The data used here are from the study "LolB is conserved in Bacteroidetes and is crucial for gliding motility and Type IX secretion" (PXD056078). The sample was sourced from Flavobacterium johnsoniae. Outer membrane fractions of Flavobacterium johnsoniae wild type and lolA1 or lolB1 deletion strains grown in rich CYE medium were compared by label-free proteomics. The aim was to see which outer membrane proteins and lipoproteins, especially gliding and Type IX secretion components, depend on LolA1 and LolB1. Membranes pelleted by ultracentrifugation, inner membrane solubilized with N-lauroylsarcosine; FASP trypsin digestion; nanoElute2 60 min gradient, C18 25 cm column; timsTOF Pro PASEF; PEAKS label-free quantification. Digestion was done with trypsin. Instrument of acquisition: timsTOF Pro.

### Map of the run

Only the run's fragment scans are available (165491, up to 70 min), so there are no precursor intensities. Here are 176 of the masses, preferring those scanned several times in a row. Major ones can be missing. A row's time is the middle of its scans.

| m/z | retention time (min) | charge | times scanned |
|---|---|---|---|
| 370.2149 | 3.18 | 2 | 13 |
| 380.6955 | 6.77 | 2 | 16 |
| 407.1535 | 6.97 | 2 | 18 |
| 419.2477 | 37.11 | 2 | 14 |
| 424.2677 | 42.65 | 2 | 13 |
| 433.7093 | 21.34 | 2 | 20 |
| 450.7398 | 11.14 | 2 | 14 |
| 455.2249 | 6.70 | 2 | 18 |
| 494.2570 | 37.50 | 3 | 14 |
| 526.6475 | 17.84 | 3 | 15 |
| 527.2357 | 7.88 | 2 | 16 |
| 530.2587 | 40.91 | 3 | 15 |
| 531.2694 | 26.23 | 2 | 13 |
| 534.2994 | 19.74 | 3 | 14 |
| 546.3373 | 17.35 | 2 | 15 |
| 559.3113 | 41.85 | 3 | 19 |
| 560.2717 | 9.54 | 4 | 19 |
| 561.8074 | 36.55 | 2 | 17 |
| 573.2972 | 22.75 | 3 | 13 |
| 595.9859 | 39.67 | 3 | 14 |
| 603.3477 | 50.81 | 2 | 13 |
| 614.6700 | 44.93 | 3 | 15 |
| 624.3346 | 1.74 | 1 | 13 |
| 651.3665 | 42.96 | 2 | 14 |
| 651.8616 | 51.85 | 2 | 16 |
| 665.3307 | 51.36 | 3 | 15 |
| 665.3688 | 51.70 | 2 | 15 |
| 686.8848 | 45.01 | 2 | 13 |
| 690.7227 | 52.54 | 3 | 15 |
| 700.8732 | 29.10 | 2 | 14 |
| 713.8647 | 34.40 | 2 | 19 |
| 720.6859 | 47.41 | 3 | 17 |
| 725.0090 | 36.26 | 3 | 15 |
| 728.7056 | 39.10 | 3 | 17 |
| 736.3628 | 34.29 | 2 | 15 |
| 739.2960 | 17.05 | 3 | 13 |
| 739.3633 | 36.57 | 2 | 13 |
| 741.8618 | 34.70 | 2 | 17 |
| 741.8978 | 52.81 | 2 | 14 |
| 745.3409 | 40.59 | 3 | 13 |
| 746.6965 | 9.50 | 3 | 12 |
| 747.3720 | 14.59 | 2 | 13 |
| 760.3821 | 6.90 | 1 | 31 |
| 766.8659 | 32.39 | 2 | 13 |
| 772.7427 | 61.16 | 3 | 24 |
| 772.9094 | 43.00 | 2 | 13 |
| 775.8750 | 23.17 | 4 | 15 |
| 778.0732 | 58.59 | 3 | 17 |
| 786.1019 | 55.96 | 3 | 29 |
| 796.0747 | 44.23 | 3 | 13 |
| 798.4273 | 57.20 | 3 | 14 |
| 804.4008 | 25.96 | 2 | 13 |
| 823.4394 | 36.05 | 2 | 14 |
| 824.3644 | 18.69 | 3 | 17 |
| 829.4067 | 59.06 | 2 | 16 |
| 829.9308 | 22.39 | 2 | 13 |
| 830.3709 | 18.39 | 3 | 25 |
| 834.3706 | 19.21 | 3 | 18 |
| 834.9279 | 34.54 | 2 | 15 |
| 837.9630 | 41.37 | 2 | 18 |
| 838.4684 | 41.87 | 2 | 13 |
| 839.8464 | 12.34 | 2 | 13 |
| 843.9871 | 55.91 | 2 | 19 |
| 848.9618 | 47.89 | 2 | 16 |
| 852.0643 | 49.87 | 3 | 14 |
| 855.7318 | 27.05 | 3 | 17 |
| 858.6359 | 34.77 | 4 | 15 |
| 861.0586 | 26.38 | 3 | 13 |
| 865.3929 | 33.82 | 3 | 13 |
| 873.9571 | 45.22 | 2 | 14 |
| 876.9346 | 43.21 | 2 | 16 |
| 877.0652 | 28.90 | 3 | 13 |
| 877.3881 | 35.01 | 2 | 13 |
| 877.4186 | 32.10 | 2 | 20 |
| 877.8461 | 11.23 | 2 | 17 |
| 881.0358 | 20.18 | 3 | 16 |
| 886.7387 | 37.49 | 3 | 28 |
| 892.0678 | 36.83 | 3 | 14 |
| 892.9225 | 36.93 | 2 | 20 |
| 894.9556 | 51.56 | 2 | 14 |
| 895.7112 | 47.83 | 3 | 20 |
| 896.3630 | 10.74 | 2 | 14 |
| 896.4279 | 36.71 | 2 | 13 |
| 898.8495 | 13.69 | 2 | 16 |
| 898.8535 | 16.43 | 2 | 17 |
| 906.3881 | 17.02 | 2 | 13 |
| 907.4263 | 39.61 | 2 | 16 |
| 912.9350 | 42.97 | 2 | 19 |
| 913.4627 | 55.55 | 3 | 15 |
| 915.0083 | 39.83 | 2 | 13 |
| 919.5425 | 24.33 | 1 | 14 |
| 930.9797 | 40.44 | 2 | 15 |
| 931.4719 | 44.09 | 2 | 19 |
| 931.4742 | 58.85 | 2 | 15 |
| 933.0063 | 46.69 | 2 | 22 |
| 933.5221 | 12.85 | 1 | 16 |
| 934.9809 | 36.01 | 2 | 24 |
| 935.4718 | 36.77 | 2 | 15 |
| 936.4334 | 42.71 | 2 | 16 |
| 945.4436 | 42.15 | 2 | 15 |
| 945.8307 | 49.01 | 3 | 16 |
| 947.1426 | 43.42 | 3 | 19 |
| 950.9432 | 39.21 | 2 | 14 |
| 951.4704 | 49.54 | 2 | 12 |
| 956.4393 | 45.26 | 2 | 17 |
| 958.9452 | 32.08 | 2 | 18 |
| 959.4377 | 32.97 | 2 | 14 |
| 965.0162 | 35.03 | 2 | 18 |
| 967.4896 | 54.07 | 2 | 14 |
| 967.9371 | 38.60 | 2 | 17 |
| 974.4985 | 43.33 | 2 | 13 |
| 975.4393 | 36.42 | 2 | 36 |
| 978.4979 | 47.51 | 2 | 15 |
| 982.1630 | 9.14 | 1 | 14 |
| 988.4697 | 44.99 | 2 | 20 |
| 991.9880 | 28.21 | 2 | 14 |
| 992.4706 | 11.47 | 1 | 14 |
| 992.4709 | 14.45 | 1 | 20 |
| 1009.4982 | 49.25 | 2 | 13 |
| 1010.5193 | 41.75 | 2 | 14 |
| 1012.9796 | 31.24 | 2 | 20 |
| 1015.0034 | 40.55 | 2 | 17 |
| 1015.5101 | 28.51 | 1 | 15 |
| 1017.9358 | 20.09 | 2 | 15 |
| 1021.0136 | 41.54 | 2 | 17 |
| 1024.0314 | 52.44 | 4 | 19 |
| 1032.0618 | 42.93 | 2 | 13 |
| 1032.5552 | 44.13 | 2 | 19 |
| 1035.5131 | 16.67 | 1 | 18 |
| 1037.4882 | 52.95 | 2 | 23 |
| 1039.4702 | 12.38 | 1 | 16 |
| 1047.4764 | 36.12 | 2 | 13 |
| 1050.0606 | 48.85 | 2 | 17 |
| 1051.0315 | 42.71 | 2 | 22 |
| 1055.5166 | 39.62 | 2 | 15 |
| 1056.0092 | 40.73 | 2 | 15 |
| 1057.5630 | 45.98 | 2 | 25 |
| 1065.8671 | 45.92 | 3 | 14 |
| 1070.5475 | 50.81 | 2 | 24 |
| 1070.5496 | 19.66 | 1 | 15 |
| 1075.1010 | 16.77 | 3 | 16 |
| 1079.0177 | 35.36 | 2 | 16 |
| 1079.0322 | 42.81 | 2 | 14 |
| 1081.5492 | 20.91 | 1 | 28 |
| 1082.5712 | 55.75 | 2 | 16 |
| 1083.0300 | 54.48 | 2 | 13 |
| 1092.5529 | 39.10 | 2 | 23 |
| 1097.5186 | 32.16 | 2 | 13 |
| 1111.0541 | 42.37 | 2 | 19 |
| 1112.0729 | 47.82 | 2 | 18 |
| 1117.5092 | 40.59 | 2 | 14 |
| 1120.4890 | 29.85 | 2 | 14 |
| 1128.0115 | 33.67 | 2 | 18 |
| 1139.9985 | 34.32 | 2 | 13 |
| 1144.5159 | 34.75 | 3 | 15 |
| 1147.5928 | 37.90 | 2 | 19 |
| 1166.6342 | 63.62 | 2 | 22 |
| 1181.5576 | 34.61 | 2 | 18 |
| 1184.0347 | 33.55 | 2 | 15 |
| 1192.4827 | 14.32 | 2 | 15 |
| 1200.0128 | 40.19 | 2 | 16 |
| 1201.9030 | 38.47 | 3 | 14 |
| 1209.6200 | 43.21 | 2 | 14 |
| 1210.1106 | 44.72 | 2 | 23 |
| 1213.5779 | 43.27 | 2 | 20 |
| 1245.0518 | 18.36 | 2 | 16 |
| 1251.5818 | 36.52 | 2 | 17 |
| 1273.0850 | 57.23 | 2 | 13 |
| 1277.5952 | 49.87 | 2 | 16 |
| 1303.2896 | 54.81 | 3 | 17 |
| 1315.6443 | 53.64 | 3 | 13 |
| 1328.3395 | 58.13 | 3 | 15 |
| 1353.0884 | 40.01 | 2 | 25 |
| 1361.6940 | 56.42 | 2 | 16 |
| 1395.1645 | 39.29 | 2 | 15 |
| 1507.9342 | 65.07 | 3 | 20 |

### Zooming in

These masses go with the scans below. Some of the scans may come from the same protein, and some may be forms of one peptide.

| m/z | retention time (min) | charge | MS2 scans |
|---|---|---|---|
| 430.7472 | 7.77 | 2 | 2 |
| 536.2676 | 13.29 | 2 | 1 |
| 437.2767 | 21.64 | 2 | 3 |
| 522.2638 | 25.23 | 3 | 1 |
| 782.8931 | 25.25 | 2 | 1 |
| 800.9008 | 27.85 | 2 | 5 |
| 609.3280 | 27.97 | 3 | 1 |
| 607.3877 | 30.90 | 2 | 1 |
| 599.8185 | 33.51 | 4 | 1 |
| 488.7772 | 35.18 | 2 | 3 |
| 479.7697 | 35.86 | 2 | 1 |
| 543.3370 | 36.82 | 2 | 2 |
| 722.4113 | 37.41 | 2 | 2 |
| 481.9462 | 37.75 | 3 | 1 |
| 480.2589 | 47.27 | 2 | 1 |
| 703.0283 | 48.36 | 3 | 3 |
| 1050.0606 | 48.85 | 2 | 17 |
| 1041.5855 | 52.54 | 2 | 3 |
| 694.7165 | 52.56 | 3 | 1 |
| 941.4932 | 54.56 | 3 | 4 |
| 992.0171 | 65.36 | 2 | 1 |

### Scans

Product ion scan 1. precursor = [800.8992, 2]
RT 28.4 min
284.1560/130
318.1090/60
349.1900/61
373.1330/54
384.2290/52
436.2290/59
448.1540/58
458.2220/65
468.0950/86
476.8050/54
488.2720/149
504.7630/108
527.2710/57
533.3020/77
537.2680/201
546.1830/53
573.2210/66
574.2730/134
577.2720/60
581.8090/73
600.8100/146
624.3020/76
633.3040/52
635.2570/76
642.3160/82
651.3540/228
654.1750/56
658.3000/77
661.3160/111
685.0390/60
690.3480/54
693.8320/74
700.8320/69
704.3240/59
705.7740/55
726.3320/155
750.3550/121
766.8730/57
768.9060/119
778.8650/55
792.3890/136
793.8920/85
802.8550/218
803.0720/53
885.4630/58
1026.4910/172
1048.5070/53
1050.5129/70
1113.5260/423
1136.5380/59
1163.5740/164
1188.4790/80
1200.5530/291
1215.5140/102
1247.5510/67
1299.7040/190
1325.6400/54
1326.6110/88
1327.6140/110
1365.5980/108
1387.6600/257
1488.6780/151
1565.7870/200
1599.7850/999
Rank 1: ITSVSSTM(+15.99)QITSAMK, very strong
Marked peaks:
* 349.19 = y3
* 537.27 = y5
* 1026.49 = y9
* 1113.53 = y10
* 1200.55 = y11
* 693.83 = y13 2+
* 488.27 = b5
* 284.16 = b3-H2O
* 792.39 = p-NH3 2+

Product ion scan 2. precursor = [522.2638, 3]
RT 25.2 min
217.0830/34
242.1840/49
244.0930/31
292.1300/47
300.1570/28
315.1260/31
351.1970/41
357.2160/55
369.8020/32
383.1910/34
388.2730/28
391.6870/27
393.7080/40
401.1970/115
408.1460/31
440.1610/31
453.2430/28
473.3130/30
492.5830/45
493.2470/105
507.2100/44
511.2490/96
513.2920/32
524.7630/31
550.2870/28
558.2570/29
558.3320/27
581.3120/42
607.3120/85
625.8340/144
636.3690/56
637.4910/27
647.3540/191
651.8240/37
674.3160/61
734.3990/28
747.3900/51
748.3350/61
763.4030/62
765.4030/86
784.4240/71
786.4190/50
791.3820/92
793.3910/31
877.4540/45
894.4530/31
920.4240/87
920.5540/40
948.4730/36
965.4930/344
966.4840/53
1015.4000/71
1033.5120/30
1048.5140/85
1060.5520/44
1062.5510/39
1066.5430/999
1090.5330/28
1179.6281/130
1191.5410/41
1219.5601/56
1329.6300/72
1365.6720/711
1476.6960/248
Rank 1: AQDAITAMRPYAEK, very strong
Marked peaks:
* 607.31 = y5
* 763.40 = y6
* 894.45 = y7
* 965.49 = y8
* 1066.54 = y9
* 1179.63 = y10
* 625.83 = y11 2+
* 1365.67 = y12
* 315.13 = b3
* 948.47 = y8-NH3
* 1048.51 = y9-H2O
* 524.76 = y9-H2O 2+
* 581.31 = y10-H2O 2+
* 1476.70 = y13-NH3
* 244.09 = internal QD
* 300.16 = internal DAI
* 357.22 = internal AITA

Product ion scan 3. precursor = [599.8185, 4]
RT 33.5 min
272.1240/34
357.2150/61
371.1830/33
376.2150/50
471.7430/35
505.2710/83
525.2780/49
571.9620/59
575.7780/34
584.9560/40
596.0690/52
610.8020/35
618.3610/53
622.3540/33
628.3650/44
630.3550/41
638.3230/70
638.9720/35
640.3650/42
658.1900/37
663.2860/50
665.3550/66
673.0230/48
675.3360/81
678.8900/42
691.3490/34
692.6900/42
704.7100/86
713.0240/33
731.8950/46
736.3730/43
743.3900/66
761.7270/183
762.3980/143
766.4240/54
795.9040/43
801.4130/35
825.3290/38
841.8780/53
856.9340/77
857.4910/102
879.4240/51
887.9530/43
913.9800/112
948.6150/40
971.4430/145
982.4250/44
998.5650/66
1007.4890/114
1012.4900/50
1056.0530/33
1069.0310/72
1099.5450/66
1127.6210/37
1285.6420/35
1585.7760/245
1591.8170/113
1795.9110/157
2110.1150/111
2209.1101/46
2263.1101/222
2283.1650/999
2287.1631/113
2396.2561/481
Rank 1: IGDVVSLKGEIWKTDDENHIK, strong
Marked peaks:
* 971.44 = y8
* 1099.55 = y9
* 856.93 = y14 2+
* 1056.05 = y18 2+
* 2283.17 = y20
* 761.73 = y20 3+
* 1069.03 = b19 2+
* 713.02 = b19 3+
* 691.35 = y11-NH3 2+
* 2209.11 = y19-NH3
* 2396.26 = p
* 272.12 = internal GDV

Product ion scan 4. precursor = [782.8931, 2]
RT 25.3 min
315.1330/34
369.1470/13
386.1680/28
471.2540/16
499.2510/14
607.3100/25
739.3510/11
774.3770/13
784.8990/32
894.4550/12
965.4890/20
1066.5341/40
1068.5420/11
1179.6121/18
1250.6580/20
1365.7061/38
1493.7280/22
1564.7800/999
The same neutral mass as scan 2, in a different charge state and at about the same time. The peaks in common include scan 2's b3, y5, y7, y8, y9 and y10.
Rank 1: AQDAITAMRPYAEK, very strong
Marked peaks:
* 607.31 = y5
* 894.46 = y7
* 965.49 = y8
* 1066.53 = y9
* 1179.61 = y10
* 1250.66 = y11
* 1365.71 = y12
* 1493.73 = y13
* 315.13 = b3
* 386.17 = b4
* 499.25 = b5
* 369.15 = b4-NH3
* 471.25 = a5
* 774.38 = p-NH3 2+
* 1564.78 = p

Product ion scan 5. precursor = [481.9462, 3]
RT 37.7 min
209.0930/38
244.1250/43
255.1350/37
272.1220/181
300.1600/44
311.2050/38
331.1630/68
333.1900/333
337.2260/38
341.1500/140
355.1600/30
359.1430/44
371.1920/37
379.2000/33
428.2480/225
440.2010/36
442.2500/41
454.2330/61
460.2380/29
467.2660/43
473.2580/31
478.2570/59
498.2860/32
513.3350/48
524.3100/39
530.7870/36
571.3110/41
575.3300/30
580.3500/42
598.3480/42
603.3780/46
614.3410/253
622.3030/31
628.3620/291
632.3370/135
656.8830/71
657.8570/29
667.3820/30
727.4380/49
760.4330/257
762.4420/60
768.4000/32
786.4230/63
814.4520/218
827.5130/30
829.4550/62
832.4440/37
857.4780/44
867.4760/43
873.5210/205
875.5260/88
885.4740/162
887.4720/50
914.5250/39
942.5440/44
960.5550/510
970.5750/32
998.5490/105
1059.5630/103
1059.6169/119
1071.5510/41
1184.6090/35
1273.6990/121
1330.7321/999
Rank 1: IGDVVSLKGEIWK, very strong
Marked peaks:
* 333.19 = y2
* 575.33 = y4
* 632.34 = y5
* 760.43 = y6
* 873.52 = y7
* 960.56 = y8
* 1059.62 = y9
* 1273.70 = y11
* 1330.73 = y12
* 571.31 = b6
* 998.55 = b10
* 614.34 = y5-H2O
* 942.54 = y8-H2O
* 628.36 = y11-H2O 2+
* 272.12 = internal GDV
* 371.19 = internal GDVV
* 428.25 = internal LKGE

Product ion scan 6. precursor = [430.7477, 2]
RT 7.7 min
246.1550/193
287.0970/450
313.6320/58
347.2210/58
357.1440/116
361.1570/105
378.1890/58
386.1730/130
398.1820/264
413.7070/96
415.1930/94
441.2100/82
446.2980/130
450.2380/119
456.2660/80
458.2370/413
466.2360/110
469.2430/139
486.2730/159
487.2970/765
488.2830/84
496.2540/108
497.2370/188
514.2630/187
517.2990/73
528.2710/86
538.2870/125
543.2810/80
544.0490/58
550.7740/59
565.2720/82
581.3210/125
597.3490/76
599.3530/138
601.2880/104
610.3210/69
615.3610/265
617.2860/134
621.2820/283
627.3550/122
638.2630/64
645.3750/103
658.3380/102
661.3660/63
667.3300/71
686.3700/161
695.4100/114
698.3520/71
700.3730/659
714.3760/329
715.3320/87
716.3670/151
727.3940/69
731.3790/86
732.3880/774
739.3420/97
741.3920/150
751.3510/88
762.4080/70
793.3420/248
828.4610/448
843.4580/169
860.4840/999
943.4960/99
Rank 1: KGNDVLSK, very strong
Marked peaks:
* 446.30 = y4
* 732.39 = y7
* 415.19 = b4
* 514.26 = b5
* 714.38 = b7
* 658.34 = y6-NH3
* 496.25 = b5-H2O
* 497.24 = b5-NH3
* 610.32 = b6-NH3
* 860.48 = p

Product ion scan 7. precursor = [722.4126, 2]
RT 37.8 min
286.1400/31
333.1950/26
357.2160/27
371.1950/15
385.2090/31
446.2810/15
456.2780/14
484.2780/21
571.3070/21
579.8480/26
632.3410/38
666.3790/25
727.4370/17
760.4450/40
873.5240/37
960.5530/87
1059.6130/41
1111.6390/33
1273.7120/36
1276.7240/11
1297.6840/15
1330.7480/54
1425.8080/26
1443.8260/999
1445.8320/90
Same neutral mass as scan 5, at another charge and at about the same time. Recurring here: that scan's y2, y5, y6, y7, y8, y9, y11 and y12.
Rank 1: IGDVVSLKGEIWK, very strong
Marked peaks:
* 333.20 = y2
* 446.28 = y3
* 632.34 = y5
* 760.45 = y6
* 873.52 = y7
* 960.55 = y8
* 1059.61 = y9
* 579.85 = y10 2+
* 1273.71 = y11
* 1330.75 = y12
* 286.14 = b3
* 385.21 = b4
* 484.28 = b5
* 571.31 = b6
* 1111.64 = b11
* 666.38 = b7-H2O
* 357.22 = a4
* 1443.83 = p
* 371.20 = internal GDVV

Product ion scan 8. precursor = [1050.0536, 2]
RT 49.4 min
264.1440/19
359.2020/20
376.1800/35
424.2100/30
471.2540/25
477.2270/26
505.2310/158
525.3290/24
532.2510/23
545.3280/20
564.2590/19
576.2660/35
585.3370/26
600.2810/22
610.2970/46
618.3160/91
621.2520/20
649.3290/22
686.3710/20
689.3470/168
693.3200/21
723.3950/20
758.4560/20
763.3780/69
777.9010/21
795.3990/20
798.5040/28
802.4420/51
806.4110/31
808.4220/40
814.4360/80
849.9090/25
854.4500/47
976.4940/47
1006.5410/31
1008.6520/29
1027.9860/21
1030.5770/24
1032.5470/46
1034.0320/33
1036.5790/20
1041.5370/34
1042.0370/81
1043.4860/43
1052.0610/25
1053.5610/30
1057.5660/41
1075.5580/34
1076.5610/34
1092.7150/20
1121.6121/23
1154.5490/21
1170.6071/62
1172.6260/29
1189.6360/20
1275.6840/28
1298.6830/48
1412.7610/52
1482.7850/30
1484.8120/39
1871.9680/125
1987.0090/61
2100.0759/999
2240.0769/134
Rank 1: EVYFATISIVNVGGPQNYK, strong
Marked peaks:
* 649.33 = y5
* 763.38 = y7
* 976.49 = y9
* 1075.56 = y10
* 1275.68 = y12
* 854.45 = y16 2+
* 610.30 = b5
* 686.37 = y13-NH3 2+
* 693.32 = b6-H2O
* 806.41 = b7-H2O
* 1006.54 = b9-H2O
* 1041.54 = p-NH3 2+
* 1042.04 = p-NH3 2+ isotope
* 1076.56 = y10 isotope

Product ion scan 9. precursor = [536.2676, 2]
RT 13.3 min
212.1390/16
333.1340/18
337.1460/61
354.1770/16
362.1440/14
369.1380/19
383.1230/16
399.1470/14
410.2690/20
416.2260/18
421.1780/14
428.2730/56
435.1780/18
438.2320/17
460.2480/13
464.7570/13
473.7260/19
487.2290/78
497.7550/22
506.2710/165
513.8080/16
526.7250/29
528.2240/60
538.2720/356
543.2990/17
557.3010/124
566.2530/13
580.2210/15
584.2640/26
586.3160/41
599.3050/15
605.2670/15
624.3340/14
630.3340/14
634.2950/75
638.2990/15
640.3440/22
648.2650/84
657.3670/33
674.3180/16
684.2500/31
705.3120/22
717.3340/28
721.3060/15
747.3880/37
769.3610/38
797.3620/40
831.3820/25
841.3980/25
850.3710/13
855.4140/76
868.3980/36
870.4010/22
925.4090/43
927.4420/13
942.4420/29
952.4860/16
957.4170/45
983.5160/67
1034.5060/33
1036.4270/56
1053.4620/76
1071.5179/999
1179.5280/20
Rank 1: NRTDFYAGK, strong
Marked peaks:
* 438.23 = y4
* 487.23 = b4
* 634.30 = b5
* 797.36 = b6
* 868.40 = b7
* 925.41 = b8
* 850.37 = b7-H2O
* 769.36 = a6
* 1071.52 = p

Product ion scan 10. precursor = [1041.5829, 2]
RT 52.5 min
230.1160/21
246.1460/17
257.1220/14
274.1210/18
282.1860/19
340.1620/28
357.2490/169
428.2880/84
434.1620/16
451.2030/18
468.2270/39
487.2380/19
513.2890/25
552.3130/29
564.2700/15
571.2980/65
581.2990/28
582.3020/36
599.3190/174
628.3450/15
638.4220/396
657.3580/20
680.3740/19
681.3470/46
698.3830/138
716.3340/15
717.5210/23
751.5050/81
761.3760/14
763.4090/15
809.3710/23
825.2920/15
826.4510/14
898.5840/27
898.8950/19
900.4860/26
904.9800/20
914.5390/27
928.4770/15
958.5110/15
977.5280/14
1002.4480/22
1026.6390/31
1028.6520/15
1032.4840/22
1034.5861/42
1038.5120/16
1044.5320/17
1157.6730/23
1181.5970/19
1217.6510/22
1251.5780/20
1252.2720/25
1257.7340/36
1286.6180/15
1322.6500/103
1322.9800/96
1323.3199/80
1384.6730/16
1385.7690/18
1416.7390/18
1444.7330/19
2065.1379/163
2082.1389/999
Rank 1: NAATQIVQTEQFLPLAPLK, weak; else NAATQIVQTEQFLPLAPIK, weak
The I/L forms fit the peaks equally well.
Marked peaks under the best match:
* 357.25 = y3
* 428.29 = y4
* 638.42 = y6
* 751.51 = y7
* 898.58 = y8
* 1026.64 = y9
* 257.12 = b3
* 599.32 = b6
* 698.38 = b7
* 826.45 = b8
* 1444.73 = b13
* 340.16 = b4-H2O
* 468.23 = b5-H2O
* 581.30 = b6-H2O
* 680.37 = b7-H2O
* 681.35 = b7-NH3
* 1038.51 = b10-H2O
* 1416.74 = a13

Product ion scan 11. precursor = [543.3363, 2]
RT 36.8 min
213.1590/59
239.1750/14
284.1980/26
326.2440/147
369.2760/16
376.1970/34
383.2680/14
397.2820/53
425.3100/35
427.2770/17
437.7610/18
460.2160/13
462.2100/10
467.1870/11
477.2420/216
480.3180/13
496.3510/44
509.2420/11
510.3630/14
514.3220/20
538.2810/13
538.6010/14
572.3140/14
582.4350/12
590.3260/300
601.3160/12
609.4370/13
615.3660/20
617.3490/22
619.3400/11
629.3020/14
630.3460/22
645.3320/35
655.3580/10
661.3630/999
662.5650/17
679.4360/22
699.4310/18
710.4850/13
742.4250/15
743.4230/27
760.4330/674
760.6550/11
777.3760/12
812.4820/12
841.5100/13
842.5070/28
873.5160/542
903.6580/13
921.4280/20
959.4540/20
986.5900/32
Rank 1: VLLVAITSNR, very strong
Marked peaks:
* 376.20 = y3
* 477.24 = y4
* 590.33 = y5
* 661.36 = y6
* 760.43 = y7
* 873.52 = y8
* 986.59 = y9
* 213.16 = b2
* 326.24 = b3
* 425.31 = b4
* 496.35 = b5
* 609.44 = b6
* 710.49 = b7
* 460.22 = y4-NH3
* 572.31 = y5-H2O
* 742.43 = y7-H2O
* 284.20 = internal LVA
* 397.28 = internal LLVA

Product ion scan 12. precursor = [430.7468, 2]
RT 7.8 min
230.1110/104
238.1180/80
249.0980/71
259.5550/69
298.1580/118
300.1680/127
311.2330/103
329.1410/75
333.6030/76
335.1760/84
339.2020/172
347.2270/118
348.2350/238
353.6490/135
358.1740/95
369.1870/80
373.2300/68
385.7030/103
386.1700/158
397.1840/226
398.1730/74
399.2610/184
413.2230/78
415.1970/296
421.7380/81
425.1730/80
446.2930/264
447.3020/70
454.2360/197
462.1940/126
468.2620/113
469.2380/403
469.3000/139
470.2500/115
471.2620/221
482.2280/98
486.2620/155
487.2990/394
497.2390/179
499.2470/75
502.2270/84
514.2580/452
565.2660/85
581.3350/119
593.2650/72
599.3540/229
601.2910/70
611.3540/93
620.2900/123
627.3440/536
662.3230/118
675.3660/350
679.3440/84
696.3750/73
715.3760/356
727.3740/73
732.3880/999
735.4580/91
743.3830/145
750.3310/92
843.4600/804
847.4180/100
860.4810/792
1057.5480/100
Same precursor as scan 6 and at about the same time. Shared peaks include scan 6's b4, b5, y4 and y7.
Rank 1: KGNDVLSK, very strong
Marked peaks:
* 347.23 = y3
* 446.29 = y4
* 675.37 = y6
* 732.39 = y7
* 300.17 = b3
* 415.20 = b4
* 514.26 = b5
* 627.34 = b6
* 715.38 = y7-NH3
* 397.18 = b4-H2O
* 398.17 = b4-NH3
* 497.24 = b5-NH3
* 696.38 = b7-H2O
* 486.26 = a5
* 599.35 = a6
* 421.74 = p-H2O 2+
* 860.48 = p

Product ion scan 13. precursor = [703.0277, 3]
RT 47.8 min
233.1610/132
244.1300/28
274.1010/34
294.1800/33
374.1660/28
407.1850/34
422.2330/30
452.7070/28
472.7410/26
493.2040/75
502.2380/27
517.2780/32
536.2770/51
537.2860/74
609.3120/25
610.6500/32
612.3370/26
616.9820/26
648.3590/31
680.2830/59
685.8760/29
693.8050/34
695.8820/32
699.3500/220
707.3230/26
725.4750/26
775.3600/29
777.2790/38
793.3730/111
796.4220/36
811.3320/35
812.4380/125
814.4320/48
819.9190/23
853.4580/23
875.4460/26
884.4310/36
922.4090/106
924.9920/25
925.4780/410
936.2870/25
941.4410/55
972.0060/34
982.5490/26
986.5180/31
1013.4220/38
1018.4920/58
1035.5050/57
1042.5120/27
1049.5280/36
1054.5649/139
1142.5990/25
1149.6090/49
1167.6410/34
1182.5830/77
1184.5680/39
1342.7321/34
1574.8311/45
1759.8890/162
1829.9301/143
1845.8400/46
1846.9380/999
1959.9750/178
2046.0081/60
Rank 1: FLSGEYDKIELIYNQFK, very strong
Marked peaks:
* 294.18 = y2
* 422.23 = y3
* 536.28 = y4
* 699.35 = y5
* 812.44 = y6
* 1054.56 = y8
* 1167.64 = y9
* 648.36 = y10 2+
* 1759.89 = y14
* 1846.94 = y15
* 1959.98 = y16
* 1182.58 = b10
* 1149.61 = y9-H2O
* 1829.93 = y15-NH3
* 972.01 = y16-NH3 2+
* 1035.51 = b9-H2O
* 233.16 = a2
* 244.13 = internal DK
* 274.10 = internal SGE

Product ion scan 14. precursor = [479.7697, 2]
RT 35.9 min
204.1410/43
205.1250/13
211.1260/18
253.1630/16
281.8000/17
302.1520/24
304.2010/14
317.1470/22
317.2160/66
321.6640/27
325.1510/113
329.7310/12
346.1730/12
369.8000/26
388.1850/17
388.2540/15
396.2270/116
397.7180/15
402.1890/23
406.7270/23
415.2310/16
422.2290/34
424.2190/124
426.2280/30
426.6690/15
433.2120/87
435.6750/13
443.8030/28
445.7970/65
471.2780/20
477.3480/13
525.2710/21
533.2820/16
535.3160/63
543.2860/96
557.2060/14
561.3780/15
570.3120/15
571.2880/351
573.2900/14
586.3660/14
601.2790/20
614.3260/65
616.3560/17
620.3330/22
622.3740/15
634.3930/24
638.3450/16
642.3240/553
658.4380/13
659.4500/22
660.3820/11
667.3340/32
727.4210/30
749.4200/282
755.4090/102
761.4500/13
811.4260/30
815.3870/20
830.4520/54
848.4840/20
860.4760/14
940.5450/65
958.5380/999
Rank 1: not identified

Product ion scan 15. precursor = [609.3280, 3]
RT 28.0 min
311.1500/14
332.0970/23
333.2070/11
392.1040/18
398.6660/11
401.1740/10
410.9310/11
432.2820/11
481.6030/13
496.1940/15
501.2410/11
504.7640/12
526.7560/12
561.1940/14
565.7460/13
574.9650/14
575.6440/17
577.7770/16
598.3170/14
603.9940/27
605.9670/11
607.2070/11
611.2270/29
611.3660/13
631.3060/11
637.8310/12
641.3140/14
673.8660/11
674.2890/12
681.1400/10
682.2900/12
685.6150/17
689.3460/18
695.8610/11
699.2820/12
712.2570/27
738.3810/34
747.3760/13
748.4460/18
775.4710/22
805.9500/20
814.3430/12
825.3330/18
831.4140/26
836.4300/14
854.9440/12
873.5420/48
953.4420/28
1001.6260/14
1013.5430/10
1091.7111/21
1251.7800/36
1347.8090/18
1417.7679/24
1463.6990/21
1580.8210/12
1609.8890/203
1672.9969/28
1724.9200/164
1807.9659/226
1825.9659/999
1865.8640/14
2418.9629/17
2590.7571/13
Rank 1: TDDENHIKVTQIVSVK, very strong
Marked peaks:
* 333.21 = y3
* 432.28 = y4
* 873.54 = y8
* 1001.63 = y9
* 1251.78 = y11
* 1609.89 = y14
* 1724.92 = y15
* 575.64 = y15 3+
* 712.26 = b6
* 825.33 = b7
* 953.44 = b8
* 526.76 = b9 2+
* 641.31 = b11 2+
* 747.38 = b13 2+
* 1580.82 = b14
* 1347.81 = y12-H2O
* 689.35 = b12-NH3 2+
* 738.38 = b13-H2O 2+
* 831.41 = b15-H2O 2+
* 1825.97 = p

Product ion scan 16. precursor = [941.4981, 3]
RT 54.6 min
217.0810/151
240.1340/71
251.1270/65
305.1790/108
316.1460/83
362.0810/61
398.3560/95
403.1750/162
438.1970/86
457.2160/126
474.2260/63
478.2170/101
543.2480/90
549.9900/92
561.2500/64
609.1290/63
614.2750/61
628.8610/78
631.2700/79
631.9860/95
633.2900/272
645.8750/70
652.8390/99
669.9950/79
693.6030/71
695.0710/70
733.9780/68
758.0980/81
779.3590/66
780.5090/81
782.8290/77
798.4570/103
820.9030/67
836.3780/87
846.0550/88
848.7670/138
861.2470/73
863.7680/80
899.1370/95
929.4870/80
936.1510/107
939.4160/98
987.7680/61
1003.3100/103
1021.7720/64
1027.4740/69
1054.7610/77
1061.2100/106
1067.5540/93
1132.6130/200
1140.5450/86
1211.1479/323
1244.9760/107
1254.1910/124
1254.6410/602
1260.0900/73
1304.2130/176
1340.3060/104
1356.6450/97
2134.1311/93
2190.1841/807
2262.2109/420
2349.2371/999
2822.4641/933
Rank 1: SEVSASAGDYIFEPSKEEIVLTLIPK, strong
Marked peaks:
* 798.46 = y14 2+
* 2134.13 = y18
* 2262.21 = y20
* 2349.24 = y21
* 1254.19 = y23 2+
* 217.08 = b2
* 316.15 = b3
* 403.18 = b4
* 474.23 = b5
* 561.25 = b6
* 543.25 = b6-H2O
* 614.28 = b7-H2O
* 2822.46 = p

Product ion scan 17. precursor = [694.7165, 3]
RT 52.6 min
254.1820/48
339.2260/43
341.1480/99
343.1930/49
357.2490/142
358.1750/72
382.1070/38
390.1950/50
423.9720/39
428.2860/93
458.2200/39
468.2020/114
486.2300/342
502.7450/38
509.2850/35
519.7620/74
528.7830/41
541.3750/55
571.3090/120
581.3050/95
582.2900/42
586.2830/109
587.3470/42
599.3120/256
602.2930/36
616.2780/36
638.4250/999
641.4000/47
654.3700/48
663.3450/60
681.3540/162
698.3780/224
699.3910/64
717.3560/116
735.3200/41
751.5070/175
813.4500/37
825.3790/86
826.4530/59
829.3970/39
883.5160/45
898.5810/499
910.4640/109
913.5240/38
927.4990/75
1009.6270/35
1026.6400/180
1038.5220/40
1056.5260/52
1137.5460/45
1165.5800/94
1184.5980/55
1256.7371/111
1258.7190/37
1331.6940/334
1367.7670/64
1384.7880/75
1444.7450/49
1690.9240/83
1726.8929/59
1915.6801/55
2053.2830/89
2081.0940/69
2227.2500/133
Rank 1: NAATQIVQTEQFLPLAPLK, weak; else NAATQIVQTEQFLPLAPIK, weak
The I/L forms fit the peaks equally well.
Marked peaks under the best match:
* 357.25 = y3
* 428.29 = y4
* 541.38 = y5
* 638.43 = y6
* 751.51 = y7
* 898.58 = y8
* 1026.64 = y9
* 1256.74 = y11
* 1384.79 = y12
* 913.52 = y16 2+
* 358.18 = b4
* 486.23 = b5
* 599.31 = b6
* 698.38 = b7
* 826.45 = b8
* 927.50 = b9
* 1056.53 = b10
* 1184.60 = b11
* 1444.75 = b13
* 1009.63 = y9-NH3
* 1367.77 = y12-NH3
* 341.15 = b4-NH3
* 581.31 = b6-H2O
* 582.29 = b6-NH3
* 681.35 = b7-NH3
* 910.46 = b9-NH3
* 1038.52 = b10-H2O

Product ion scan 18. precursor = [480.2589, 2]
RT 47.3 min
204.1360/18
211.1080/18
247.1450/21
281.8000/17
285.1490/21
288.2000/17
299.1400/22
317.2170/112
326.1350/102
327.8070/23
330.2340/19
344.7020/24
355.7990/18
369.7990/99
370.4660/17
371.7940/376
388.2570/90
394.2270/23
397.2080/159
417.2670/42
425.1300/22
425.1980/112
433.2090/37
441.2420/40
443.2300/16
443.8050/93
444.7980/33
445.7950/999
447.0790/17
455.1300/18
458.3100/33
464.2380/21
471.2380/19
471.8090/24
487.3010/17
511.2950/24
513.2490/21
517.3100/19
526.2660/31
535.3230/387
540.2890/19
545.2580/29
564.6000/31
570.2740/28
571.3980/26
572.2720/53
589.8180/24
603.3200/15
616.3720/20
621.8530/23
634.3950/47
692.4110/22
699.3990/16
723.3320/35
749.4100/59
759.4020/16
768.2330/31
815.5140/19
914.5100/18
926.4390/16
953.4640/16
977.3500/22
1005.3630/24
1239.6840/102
Rank 1: (-17.03)-QVDVFAIGK, strong
Marked peaks:
* 204.14 = y2
* 317.22 = y3
* 388.26 = y4
* 535.32 = y5
* 634.40 = y6
* 749.41 = y7
* 211.11 = b2
* 326.14 = b3
* 425.20 = b4
* 572.27 = b5
* 397.21 = a4
* 433.21 = internal DVFA

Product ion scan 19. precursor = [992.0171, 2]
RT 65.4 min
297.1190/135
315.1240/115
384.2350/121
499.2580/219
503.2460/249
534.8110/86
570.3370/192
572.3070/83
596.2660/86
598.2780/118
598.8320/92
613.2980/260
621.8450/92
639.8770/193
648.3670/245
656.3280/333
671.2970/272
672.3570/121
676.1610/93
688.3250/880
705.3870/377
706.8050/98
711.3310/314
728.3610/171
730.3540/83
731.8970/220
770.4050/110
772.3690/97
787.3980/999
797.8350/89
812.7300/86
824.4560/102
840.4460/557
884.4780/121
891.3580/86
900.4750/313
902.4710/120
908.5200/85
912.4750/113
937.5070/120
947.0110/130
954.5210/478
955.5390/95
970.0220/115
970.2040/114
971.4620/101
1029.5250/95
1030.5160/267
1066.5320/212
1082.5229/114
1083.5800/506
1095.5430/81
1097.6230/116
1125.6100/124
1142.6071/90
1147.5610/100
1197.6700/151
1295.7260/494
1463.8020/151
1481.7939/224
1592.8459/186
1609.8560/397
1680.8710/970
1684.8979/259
Rank 1: QAAITNEILEIVGGAEALNG, strong
Marked peaks:
* 503.25 = y5
* 688.33 = y8
* 787.40 = y9
* 900.48 = y10
* 1029.53 = y11
* 1142.61 = y12
* 728.36 = b7
* 954.52 = b9
* 1083.58 = b10
* 1295.73 = b12
* 1609.86 = b16
* 1680.87 = b17
* 613.30 = y7-H2O
* 671.30 = y8-NH3
* 711.33 = b7-NH3
* 937.51 = b9-NH3
* 1066.53 = b10-NH3
* 1463.80 = b15-NH3
* 1592.85 = b16-NH3

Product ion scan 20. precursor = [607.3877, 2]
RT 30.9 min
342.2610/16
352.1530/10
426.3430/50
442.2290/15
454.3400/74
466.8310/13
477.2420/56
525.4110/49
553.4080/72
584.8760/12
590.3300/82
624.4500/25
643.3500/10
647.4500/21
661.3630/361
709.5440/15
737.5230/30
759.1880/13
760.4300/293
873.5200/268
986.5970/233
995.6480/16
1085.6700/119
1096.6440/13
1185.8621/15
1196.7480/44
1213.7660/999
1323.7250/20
Against scan 11, the neutral mass is about 128.10 Da heavier. Recurring here: scan 11's y4, y5, y6, y7, y8 and y9. Shifted by that mass: that scan's b3 to 454.34 (b4 here), b4 to 553.41 (b5 here), b5 to 624.45 (b6 here), b6 to 737.52 (b7 here).
Rank 1: KVLLVAITSNR, very strong
Marked peaks:
* 477.24 = y4
* 590.33 = y5
* 661.36 = y6
* 760.43 = y7
* 873.52 = y8
* 986.60 = y9
* 1085.67 = y10
* 454.34 = b4
* 553.41 = b5
* 624.45 = b6
* 737.52 = b7
* 643.35 = y6-H2O
* 426.34 = a4
* 525.41 = a5
* 1213.77 = p

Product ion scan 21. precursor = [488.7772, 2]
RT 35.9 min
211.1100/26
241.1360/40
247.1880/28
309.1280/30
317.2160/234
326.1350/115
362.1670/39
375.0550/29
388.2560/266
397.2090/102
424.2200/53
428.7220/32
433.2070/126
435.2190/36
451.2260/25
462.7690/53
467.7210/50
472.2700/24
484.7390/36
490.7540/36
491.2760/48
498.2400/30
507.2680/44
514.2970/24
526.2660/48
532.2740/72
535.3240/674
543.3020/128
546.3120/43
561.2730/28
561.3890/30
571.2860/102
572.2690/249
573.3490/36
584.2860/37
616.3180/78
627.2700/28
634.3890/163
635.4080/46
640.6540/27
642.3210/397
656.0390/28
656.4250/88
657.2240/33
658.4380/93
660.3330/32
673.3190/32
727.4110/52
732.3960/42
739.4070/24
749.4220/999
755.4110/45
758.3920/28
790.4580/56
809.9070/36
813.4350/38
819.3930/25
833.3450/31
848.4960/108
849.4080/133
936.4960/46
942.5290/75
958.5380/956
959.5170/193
Against scan 18, the neutral mass is about 17.04 Da heavier. Recurring here: scan 18's y3, y4, y5, y6 and y7.
Rank 1: QVDVFAIGK, very strong
Marked peaks:
* 317.22 = y3
* 388.26 = y4
* 535.32 = y5
* 634.39 = y6
* 749.42 = y7
* 848.50 = y8
* 660.33 = b6
* 732.40 = y7-NH3
* 211.11 = b2-NH3
* 326.14 = b3-NH3
* 424.22 = b4-H2O
* 571.29 = b5-H2O
* 572.27 = b5-NH3
* 642.32 = b6-H2O
* 755.41 = b7-H2O
* 433.21 = internal DVFA

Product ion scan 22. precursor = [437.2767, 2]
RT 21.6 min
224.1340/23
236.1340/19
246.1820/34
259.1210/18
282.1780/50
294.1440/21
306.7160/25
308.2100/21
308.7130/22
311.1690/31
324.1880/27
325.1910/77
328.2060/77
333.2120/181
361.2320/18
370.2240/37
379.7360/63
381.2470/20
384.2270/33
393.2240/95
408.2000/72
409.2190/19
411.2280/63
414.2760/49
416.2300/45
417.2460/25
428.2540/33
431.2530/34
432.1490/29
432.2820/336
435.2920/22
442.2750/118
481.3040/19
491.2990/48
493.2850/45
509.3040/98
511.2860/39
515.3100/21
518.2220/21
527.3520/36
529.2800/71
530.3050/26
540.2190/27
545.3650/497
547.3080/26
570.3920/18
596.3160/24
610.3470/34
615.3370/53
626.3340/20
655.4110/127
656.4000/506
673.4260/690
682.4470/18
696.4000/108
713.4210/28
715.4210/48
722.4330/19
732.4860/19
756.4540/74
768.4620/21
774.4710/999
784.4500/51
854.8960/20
Rank 1: VTQIVSVK, very strong
Marked peaks:
* 246.18 = y2
* 333.21 = y3
* 432.28 = y4
* 545.37 = y5
* 673.43 = y6
* 774.47 = y7
* 414.28 = y4-H2O
* 527.35 = y5-H2O
* 655.41 = y6-H2O
* 656.40 = y6-NH3
* 328.21 = y6-H2O 2+
* 756.45 = y7-H2O
* 311.17 = b3-H2O

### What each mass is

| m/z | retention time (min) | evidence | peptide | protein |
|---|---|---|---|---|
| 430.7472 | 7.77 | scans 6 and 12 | KGNDVLSK | atpG |
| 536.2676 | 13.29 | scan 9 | NRTDFYAGK | atpG |
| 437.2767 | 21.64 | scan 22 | VTQIVSVK | DUF3221 domain-containing protein (A0A1M5TA85) |
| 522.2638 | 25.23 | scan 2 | AQDAITAMRPYAEK | atpG |
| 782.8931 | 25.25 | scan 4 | AQDAITAMRPYAEK | atpG |
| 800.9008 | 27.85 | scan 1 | ITSVSSTM(+15.99)QITSAMK | atpG |
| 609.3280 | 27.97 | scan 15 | TDDENHIKVTQIVSVK | DUF3221 domain-containing protein (A0A1M5TA85) |
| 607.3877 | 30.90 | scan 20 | KVLLVAITSNR | atpG |
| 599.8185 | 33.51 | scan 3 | IGDVVSLKGEIWKTDDENHIK | DUF3221 domain-containing protein (A0A1M5TA85) |
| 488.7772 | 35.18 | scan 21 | QVDVFAIGK | atpG |
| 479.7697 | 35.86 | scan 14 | no label | - |
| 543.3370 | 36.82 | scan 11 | VLLVAITSNR | atpG |
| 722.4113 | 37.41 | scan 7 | IGDVVSLKGEIWK | DUF3221 domain-containing protein (A0A1M5TA85) |
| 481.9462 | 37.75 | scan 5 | IGDVVSLKGEIWK | DUF3221 domain-containing protein (A0A1M5TA85) |
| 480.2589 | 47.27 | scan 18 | (-17.03)-QVDVFAIGK | atpG |
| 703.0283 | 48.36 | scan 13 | FLSGEYDKIELIYNQFK | atpG |
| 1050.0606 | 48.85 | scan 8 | EVYFATISIVNVGGPQNYK | DUF3221 domain-containing protein (A0A1M5TA85) |
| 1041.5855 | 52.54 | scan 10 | NAATQIVQTEQFLPLAPLK (I or L uncertain) | atpG |
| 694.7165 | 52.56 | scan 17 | NAATQIVQTEQFLPLAPLK (I or L uncertain) | atpG |
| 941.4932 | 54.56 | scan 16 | SEVSASAGDYIFEPSKEEIVLTLIPK | atpG |
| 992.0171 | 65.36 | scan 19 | QAAITNEILEIVGGAEALNG | atpG |

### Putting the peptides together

- Scans 1, 2, 4, 6, 9, 10, 11, 12, 13, 16, 17, 18, 19, 20 and 21: 11 peptides of ATP synthase gamma chain (atpG, A5FL19). These scans cover residues 11-25, 35-48, 76-86, 102-127, 158-219 and 267-286 of its 286 residues.
- Scans 3, 5, 7, 8, 15 and 22: 5 peptides of DUF3221 domain-containing protein (SAMN05444388_11147, A0A1M5TA85). These scans cover residues 55-73 and 77-105 of its 105 residues.